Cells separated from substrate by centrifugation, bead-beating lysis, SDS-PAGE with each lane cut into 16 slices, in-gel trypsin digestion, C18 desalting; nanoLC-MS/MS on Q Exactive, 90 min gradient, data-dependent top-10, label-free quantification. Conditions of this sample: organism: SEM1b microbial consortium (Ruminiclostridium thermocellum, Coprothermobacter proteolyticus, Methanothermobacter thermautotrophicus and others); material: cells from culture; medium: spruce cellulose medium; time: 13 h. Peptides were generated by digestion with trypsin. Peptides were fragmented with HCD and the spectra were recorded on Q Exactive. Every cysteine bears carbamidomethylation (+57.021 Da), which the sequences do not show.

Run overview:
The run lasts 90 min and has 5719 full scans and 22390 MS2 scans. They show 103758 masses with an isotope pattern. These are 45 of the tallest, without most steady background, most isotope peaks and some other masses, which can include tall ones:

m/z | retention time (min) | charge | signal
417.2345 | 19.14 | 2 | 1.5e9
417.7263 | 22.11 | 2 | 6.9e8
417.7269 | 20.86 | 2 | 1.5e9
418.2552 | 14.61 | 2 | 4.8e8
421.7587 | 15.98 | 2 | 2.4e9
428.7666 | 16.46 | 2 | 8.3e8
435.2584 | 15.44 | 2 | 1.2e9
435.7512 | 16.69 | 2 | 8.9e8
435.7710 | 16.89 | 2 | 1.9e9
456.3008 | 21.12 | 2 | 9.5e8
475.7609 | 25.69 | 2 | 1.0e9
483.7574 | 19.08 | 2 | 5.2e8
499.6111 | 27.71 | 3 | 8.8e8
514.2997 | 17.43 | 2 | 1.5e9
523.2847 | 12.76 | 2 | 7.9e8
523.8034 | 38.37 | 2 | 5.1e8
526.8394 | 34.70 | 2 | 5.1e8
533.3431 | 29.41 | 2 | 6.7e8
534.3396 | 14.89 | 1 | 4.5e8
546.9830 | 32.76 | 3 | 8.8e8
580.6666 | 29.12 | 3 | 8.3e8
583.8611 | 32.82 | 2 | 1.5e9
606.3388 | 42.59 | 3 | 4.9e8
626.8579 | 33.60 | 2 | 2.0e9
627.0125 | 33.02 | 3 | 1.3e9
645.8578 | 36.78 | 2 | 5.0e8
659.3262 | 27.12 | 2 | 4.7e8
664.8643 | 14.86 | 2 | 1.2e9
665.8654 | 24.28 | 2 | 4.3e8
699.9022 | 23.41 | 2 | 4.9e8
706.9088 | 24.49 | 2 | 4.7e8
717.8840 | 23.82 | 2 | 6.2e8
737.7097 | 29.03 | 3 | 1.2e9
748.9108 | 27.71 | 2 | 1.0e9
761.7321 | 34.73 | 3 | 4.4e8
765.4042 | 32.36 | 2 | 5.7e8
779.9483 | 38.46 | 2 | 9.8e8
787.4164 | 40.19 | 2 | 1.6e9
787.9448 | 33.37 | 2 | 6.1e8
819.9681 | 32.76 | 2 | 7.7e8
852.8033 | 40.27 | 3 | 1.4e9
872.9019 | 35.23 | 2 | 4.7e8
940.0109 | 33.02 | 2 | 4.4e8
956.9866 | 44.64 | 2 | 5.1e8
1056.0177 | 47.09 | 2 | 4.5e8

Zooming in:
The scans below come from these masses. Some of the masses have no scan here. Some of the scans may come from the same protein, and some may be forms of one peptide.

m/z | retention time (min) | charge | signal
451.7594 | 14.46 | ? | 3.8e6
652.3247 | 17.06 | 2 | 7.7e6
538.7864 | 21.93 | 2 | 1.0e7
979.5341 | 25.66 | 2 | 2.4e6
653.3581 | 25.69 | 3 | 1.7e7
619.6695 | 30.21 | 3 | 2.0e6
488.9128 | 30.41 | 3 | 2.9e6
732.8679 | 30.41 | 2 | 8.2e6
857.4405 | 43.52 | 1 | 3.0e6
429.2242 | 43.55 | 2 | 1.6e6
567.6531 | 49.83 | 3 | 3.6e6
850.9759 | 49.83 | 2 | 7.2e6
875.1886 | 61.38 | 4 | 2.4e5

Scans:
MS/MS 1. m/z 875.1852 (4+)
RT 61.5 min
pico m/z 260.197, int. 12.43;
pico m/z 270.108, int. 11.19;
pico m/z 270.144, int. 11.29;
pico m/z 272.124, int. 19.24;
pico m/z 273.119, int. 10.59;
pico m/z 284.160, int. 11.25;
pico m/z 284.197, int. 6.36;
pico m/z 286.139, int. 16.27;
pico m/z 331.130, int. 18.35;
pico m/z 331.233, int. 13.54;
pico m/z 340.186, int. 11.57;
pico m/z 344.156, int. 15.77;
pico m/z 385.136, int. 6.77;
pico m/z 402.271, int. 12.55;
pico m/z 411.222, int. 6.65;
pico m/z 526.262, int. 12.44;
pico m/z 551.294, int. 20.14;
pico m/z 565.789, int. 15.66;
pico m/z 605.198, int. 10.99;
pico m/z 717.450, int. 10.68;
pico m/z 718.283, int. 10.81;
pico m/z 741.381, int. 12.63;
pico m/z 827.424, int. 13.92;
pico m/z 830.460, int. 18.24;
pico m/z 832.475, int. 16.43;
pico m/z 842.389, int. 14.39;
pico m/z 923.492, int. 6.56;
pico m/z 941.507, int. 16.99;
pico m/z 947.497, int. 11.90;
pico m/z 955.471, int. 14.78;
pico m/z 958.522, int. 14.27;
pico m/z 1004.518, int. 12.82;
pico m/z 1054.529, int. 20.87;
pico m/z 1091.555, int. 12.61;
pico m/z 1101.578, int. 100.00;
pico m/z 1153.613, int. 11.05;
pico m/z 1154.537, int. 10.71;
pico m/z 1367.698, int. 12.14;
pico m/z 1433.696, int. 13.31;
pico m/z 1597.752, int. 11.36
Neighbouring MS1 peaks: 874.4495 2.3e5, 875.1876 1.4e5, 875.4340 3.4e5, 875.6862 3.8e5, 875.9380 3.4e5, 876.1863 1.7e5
Peak identities: [(260.197, "y2"), (331.233, "y3"), (402.271, "y4"), (717.450, "y7"), (832.475, "y8"), (947.497, "y9"), (1004.518, "y10"), (1101.578, "y11"), (551.294, "y11++"), (1433.696, "y14"), (958.522, "b10"), (270.144, "b3-H2O"), (526.262, "b6-H2O"), (741.381, "b8-NH3"), (827.424, "b9-H2O"), (270.108, "int. PGD"), (273.119, "int. SAN"), (344.156, "int. SANA"), (385.136, "int. PGDD")]
Top candidate: SLSANALTSLLIDTCNNLYANM[Oxidation]PGDDTTIAAIK
Conf.: probable
Other candidates: none
Protein: Stage II sporulation protein E (Cthe_0427, A3DCI6, Acetivibrio thermocellus)

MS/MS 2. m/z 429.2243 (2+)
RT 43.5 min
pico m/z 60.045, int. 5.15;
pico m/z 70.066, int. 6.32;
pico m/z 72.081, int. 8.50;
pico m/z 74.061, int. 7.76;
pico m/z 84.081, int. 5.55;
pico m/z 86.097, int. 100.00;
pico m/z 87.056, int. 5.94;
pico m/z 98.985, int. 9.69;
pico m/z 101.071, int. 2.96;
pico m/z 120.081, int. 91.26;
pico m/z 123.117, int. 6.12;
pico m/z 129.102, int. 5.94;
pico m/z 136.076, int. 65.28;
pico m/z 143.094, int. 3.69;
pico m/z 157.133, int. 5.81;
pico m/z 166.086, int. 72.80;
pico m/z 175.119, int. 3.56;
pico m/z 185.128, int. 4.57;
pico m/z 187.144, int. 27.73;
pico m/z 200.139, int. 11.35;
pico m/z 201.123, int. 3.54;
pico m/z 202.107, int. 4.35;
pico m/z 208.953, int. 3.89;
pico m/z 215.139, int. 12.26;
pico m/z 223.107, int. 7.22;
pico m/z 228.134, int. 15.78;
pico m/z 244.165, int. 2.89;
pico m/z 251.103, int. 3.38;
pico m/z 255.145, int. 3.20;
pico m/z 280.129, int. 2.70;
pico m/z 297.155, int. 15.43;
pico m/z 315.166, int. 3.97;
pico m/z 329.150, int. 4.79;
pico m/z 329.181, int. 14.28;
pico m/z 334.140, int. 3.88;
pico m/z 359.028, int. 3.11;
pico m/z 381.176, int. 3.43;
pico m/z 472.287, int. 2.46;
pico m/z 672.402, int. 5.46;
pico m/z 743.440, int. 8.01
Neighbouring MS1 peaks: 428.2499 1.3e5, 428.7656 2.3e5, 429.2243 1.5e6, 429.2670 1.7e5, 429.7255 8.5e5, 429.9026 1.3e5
Peak identities: [(166.086, "y1"), (329.150, "y2"), (215.139, "b2"), (329.181, "b3"), (74.061, "a1"), (187.144, "a2"), (200.139, "int. IN-CO"), (201.123, "int. LS"), (223.107, "int. SY-CO"), (228.134, "int. IN"), (251.103, "int. SY"), (297.155, "int. NLS-H2O"), (315.166, "int. NLS"), (60.045, "Imm-S"), (86.097, "Imm-L/I"), (87.056, "Imm-N"), (120.081, "Imm-F"), (136.076, "Imm-Y")]
Top candidate: TINLSYF
Conf.: probable
Other candidates: none
Protein: Stage II sporulation protein E (Cthe_0427, A3DCI6, Acetivibrio thermocellus)

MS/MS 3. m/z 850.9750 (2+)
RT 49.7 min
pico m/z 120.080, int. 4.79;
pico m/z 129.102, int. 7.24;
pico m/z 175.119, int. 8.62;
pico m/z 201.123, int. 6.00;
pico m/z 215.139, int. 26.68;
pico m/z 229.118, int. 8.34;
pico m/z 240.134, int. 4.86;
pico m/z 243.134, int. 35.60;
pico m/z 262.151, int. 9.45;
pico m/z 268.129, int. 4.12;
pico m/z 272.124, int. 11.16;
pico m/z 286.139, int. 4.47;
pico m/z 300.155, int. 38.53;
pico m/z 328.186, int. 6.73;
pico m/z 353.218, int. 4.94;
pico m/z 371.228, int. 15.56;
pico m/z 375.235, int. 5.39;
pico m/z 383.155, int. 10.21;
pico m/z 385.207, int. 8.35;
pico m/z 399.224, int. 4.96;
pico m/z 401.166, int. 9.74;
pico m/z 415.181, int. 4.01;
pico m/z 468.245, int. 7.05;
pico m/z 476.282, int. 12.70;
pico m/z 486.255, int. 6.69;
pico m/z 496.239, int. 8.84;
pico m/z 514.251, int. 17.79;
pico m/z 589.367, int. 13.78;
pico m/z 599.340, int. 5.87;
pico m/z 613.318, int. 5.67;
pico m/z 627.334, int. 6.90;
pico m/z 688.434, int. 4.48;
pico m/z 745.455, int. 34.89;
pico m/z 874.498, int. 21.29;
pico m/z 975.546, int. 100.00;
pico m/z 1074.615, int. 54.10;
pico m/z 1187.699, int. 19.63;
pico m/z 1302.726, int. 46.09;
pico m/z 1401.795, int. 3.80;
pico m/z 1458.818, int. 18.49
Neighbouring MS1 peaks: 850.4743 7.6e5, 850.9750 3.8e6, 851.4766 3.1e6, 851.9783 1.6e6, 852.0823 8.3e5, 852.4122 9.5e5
Peak identities: [(175.119, "y1"), (262.151, "y2"), (375.235, "y3"), (476.282, "y4"), (589.367, "y5"), (688.434, "y6"), (745.455, "y7"), (874.498, "y8"), (975.546, "y9"), (1074.615, "y10"), (1187.699, "y11"), (1302.726, "y12"), (1401.795, "y13"), (1458.818, "y14"), (243.134, "b2"), (300.155, "b3"), (399.224, "b4"), (514.251, "b5"), (627.334, "b6"), (496.239, "b5-H2O"), (215.139, "a2"), (371.228, "a4"), (486.255, "a5"), (599.340, "a6"), (201.123, "int. VT"), (229.118, "int. DL"), (268.129, "int. EGV-H2O"), (272.124, "int. GVD"), (286.139, "int. EGV"), (328.186, "int. VDL"), (385.207, "int. GVDL"), (401.166, "int. EGVD")]
Top candidate: IEGVDLVTEGVLTISR
Conf.: secure
Other candidates: none
Protein: Stage II sporulation protein E (Cthe_0427, A3DCI6, Acetivibrio thermocellus)

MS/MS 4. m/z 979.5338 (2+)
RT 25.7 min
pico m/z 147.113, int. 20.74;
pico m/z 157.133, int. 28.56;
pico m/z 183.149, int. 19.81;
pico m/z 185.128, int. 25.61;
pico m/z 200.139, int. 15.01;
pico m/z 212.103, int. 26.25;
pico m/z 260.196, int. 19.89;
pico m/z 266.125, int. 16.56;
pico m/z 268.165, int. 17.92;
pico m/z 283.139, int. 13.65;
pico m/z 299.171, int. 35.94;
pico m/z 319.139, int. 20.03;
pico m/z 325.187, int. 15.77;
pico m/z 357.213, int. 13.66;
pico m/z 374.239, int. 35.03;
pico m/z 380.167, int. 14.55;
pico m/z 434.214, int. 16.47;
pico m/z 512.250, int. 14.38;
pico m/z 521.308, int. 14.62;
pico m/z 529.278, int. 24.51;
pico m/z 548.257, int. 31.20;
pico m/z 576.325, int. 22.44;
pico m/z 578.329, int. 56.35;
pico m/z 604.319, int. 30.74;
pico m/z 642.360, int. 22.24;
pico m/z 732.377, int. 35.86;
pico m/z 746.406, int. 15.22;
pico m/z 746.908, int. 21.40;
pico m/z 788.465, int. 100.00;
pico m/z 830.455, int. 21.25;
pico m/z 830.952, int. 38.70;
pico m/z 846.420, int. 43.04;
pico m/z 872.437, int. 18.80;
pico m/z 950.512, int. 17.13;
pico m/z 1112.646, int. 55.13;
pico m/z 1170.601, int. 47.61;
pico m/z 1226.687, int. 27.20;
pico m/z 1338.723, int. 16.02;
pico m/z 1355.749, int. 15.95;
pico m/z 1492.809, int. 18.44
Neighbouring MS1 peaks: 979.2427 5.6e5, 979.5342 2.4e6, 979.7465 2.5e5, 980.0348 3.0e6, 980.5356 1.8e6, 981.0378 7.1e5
Peak identities: [(147.113, "y1"), (260.196, "y2"), (374.239, "y3"), (521.308, "y4"), (578.329, "y5"), (788.465, "y7"), (1112.646, "y10"), (1226.687, "y11"), (746.406, "y13++"), (830.455, "y15++"), (185.128, "b2"), (299.171, "b3"), (604.319, "b6"), (732.377, "b7"), (846.420, "b8"), (1170.601, "b11"), (357.213, "y3-NH3"), (157.133, "a2"), (576.325, "a6"), (212.103, "int. NP"), (266.125, "int. HQ"), (268.165, "int. PIG"), (283.139, "int. NPA"), (319.139, "int. GFN"), (325.187, "int. INP"), (380.167, "int. HQN"), (434.214, "int. PAHQ"), (529.278, "int. PIGFN"), (548.257, "int. PAHQN"), (642.360, "int. PIGFNI"), (746.908, "y13++ iso1"), (830.952, "y15++ iso1")]
Top candidate: AINPAHQNPNLPIGFNIK
Conf.: secure
Other candidates: none
Protein: Stage II sporulation protein E (Cthe_0427, A3DCI6, Acetivibrio thermocellus)

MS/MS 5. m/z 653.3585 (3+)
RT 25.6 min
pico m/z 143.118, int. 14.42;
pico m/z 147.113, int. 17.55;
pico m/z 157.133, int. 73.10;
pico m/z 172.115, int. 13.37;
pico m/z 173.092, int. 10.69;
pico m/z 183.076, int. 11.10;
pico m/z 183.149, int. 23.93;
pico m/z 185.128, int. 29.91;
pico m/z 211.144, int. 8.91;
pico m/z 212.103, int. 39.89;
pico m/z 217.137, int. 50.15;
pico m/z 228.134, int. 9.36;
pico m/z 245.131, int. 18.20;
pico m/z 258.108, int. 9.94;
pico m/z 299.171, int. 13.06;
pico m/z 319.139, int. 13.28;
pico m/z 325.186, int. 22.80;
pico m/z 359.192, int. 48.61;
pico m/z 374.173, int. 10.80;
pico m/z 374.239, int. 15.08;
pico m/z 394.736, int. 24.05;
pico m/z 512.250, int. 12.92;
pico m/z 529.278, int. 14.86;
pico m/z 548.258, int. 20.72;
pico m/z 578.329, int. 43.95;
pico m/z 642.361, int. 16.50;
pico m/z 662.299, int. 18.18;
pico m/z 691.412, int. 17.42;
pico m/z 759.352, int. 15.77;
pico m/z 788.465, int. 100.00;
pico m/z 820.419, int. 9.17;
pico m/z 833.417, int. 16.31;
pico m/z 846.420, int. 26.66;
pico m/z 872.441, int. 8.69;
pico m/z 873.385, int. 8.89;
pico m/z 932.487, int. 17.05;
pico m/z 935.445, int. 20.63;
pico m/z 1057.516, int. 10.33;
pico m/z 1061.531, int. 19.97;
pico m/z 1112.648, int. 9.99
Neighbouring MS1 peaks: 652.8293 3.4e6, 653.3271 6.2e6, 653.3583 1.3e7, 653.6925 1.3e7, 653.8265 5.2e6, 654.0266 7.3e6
Same neutral mass as scan 4, at another charge and at about the same time. The peaks in common include that scan's b2, b3, b8, y1, y3, y5, y7 and y10.
Peak identities: [(147.113, "y1"), (374.239, "y3"), (578.329, "y5"), (691.412, "y6"), (788.465, "y7"), (394.736, "y7++"), (1112.648, "y10"), (185.128, "b2"), (299.171, "b3"), (846.420, "b8"), (1057.516, "b10"), (157.133, "a2"), (183.149, "int. LP-CO"), (211.144, "int. LP"), (212.103, "int. NP"), (228.134, "int. IN"), (319.139, "int. GFN"), (325.186, "int. INP"), (529.278, "int. PIGFN"), (548.258, "int. PAHQN"), (642.361, "int. PIGFNI")]
Top candidate: AINPAHQNPNLPIGFNIK
Conf.: secure
Other candidates: none
Protein: Stage II sporulation protein E (Cthe_0427, A3DCI6, Acetivibrio thermocellus)
Further peaks fit a co-eluting peptide: MLEVCQELGVK/2 at m/z 653.33, with b2 245.131, b3 374.173, y7 833.417, y8 932.487, y9 1061.531

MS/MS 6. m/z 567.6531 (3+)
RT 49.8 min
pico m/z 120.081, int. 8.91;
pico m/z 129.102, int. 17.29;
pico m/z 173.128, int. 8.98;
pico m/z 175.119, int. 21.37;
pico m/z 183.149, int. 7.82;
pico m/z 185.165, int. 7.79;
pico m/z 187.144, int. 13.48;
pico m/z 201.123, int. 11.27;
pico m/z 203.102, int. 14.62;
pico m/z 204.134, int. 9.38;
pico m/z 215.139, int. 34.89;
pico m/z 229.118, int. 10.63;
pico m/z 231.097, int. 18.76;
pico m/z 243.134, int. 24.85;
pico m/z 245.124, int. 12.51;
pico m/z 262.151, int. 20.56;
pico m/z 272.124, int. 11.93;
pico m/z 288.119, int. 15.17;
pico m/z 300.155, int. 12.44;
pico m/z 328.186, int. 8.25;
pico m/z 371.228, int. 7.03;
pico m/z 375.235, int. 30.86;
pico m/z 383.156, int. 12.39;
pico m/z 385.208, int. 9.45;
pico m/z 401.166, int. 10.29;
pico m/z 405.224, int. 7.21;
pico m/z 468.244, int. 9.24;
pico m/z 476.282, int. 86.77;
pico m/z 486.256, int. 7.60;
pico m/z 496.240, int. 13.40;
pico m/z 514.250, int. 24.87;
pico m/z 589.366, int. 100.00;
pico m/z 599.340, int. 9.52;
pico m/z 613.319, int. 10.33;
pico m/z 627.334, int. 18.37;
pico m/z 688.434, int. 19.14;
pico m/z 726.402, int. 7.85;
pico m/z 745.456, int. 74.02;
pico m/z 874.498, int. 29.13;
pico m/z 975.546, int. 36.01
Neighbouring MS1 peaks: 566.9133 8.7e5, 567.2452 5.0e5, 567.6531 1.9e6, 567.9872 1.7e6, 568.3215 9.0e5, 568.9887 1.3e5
The same neutral mass as scan 3, at another charge and at about the same time. Recurring here: that scan's y2, y3, y4, y5, y6, y7, y8 and y9.
Peak identities: [(175.119, "y1"), (262.151, "y2"), (375.235, "y3"), (476.282, "y4"), (589.366, "y5"), (688.434, "y6"), (745.456, "y7"), (874.498, "y8"), (975.546, "y9"), (243.134, "b2"), (300.155, "b3"), (514.250, "b5"), (627.334, "b6"), (726.402, "b7"), (245.124, "y2-NH3"), (496.240, "b5-H2O"), (215.139, "a2"), (486.256, "a5"), (599.340, "a6"), (173.128, "int. VT-CO"), (201.123, "int. VT"), (203.102, "int. TE-CO"), (229.118, "int. DL"), (231.097, "int. TE"), (272.124, "int. GVD"), (288.119, "int. TEG"), (328.186, "int. VDL"), (371.228, "int. GVLT"), (385.208, "int. GVDL"), (401.166, "int. EGVD")]
Top candidate: IEGVDLVTEGVLTISR
Conf.: secure
Other candidates: none
Protein: Stage II sporulation protein E (Cthe_0427, A3DCI6, Acetivibrio thermocellus)

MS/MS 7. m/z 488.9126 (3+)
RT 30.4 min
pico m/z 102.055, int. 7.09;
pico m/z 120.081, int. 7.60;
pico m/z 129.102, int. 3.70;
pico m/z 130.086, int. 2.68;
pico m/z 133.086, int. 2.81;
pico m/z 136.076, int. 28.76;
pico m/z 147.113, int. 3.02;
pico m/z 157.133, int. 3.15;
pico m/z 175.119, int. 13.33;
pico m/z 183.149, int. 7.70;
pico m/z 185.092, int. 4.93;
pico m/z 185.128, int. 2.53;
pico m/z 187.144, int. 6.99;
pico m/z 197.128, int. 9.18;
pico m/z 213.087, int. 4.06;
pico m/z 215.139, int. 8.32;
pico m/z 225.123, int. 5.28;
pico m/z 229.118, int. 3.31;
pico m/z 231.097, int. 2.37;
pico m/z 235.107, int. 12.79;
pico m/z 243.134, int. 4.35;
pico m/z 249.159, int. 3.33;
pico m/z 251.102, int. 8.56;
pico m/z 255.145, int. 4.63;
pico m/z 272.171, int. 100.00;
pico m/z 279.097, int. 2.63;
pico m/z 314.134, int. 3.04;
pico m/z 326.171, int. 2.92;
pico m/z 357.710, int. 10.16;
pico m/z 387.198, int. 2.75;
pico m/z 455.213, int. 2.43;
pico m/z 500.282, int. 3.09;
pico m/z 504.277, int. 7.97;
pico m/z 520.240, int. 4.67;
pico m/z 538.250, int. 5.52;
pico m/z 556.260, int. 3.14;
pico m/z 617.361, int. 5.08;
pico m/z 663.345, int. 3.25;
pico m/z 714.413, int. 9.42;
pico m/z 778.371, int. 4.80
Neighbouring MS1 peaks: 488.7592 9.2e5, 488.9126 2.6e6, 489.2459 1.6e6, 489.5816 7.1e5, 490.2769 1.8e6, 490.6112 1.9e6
Peak identities: [(175.119, "y1"), (272.171, "y2"), (387.198, "y3"), (500.282, "y4"), (663.345, "y5"), (778.371, "y6"), (243.134, "b2"), (255.145, "y2-NH3"), (225.123, "b2-H2O"), (455.213, "b4-H2O"), (556.260, "b5-H2O"), (102.055, "a1"), (215.139, "a2"), (185.092, "int. DP-CO"), (213.087, "int. DP"), (229.118, "int. ID"), (231.097, "int. ET"), (251.102, "int. DY-CO"), (279.097, "int. DY"), (326.171, "int. IDP"), (136.076, "Imm-Y")]
Top candidate: ELETTIDYIDPR
Conf.: secure
Other candidates: none
Protein: Stage II sporulation protein E (Cthe_0427, A3DCI6, Acetivibrio thermocellus)

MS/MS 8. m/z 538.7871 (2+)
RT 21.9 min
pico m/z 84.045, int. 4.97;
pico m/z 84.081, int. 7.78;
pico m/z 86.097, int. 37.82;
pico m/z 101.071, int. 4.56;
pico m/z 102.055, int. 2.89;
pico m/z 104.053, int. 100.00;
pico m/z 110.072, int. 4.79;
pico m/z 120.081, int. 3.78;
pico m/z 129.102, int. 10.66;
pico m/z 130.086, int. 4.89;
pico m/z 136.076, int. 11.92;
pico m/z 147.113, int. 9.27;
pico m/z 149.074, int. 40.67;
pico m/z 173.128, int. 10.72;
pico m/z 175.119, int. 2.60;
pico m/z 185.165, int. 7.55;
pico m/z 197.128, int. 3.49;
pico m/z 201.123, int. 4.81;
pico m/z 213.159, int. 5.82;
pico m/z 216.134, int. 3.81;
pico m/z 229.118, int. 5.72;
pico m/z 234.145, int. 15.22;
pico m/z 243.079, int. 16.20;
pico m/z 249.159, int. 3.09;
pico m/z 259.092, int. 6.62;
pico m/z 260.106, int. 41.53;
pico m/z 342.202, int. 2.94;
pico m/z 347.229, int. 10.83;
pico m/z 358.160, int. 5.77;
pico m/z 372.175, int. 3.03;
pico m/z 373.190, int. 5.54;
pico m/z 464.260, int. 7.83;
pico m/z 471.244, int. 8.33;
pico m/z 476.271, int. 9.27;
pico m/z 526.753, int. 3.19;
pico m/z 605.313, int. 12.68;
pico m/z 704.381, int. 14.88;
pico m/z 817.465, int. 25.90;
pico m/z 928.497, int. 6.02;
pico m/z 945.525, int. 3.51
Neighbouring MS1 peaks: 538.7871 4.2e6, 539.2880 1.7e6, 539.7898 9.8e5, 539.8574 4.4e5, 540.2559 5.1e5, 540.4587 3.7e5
Peak identities: [(147.113, "y1"), (234.145, "y2"), (347.229, "y3"), (476.271, "y4"), (605.313, "y5"), (704.381, "y6"), (817.465, "y7"), (945.525, "y8"), (260.106, "b2"), (373.190, "b3"), (129.102, "y1-H2O"), (130.086, "y1-NH3"), (216.134, "y2-H2O"), (928.497, "y8-NH3"), (464.260, "y8-H2O++"), (243.079, "b2-NH3"), (173.128, "int. LS-CO"), (185.165, "int. LV-CO"), (201.123, "int. LS"), (213.159, "int. LV"), (229.118, "int. VE"), (259.092, "int. EE"), (342.202, "int. LVE"), (358.160, "int. VEE"), (372.175, "int. EEL"), (471.244, "int. LVEE"), (84.045, "Imm-E-H2O"), (84.081, "Imm-K-NH3"), (86.097, "Imm-L/I"), (101.071, "Imm-Q"), (102.055, "Imm-E"), (104.053, "Imm-M")]
Top candidate: MQLVEELSK
Conf.: secure
Other candidates: none
Protein: Stage II sporulation protein E (Cthe_0427, A3DCI6, Acetivibrio thermocellus)

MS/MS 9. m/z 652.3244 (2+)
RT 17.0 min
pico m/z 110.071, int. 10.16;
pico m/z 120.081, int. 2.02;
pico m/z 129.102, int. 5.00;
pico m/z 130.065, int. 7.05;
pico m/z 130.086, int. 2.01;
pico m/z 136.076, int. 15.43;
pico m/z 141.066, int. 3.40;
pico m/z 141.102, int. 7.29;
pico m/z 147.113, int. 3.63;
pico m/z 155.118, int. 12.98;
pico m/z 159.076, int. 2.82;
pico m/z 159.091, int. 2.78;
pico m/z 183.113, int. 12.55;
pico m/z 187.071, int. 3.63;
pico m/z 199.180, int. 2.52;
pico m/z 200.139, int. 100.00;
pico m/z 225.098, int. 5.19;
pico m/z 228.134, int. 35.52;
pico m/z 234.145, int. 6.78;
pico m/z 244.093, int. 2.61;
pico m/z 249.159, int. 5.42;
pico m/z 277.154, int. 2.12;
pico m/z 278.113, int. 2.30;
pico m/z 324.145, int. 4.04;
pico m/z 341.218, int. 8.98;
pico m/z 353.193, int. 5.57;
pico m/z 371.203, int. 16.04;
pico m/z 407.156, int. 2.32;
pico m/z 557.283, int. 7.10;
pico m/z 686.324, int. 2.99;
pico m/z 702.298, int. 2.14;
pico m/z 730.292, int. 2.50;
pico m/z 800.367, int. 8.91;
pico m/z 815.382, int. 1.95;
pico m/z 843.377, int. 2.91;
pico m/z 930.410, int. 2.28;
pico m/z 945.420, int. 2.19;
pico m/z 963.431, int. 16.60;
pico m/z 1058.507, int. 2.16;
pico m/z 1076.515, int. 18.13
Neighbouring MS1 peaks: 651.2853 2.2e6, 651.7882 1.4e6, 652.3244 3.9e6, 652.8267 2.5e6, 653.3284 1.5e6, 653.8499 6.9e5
Peak identities: [(147.113, "y1"), (234.145, "y2"), (371.203, "y3"), (557.283, "y4"), (686.324, "y5"), (800.367, "y6"), (963.431, "y7"), (1076.515, "y8"), (228.134, "b2"), (341.218, "b3"), (129.102, "y1-H2O"), (130.086, "y1-NH3"), (353.193, "y3-H2O"), (945.420, "y7-H2O"), (1058.507, "y8-H2O"), (200.139, "a2"), (225.098, "int. HS"), (244.093, "int. NE"), (249.159, "int. LY-CO"), (277.154, "int. LY"), (278.113, "int. YN"), (324.145, "int. WH"), (407.156, "int. YNE"), (110.071, "Imm-H"), (136.076, "Imm-Y"), (159.091, "Imm-W")]
Top candidate: NILYNEWHSK
Conf.: secure
Other candidates: none
Protein: Stage II sporulation protein E (Cthe_0427, A3DCI6, Acetivibrio thermocellus)

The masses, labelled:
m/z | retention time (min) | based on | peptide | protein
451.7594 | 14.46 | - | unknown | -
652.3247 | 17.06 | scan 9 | NILYNEWHSK | Stage II sporulation protein E (A3DCI6)
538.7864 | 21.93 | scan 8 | MQLVEELSK | Stage II sporulation protein E (A3DCI6)
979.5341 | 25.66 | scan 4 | AINPAHQNPNLPIGFNIK | Stage II sporulation protein E (A3DCI6)
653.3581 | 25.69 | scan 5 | AINPAHQNPNLPIGFNIK | Stage II sporulation protein E (A3DCI6)
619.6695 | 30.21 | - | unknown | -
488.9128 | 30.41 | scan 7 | ELETTIDYIDPR | Stage II sporulation protein E (A3DCI6)
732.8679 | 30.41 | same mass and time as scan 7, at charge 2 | ELETTIDYIDPR | Stage II sporulation protein E (A3DCI6)
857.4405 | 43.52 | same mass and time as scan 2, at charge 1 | TINLSYF | Stage II sporulation protein E (A3DCI6)
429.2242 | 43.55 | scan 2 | TINLSYF | Stage II sporulation protein E (A3DCI6)
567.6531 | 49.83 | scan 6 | IEGVDLVTEGVLTISR | Stage II sporulation protein E (A3DCI6)
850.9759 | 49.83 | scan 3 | IEGVDLVTEGVLTISR | Stage II sporulation protein E (A3DCI6)
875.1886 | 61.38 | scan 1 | SLSANALTSLLIDTCNNLYANM[Oxidation]PGDDTTIAAIK | Stage II sporulation protein E (A3DCI6)

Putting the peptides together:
- Scans 1, 2, 3, 4, 5, 6, 7, 8 and 9: 7 peptides of Stage II sporulation protein E (Cthe_0427, A3DCI6, Acetivibrio thermocellus). These scans cover residues 186-218, 270-281, 288-303, 315-324, 349-375 and 383-389 of its 389 residues.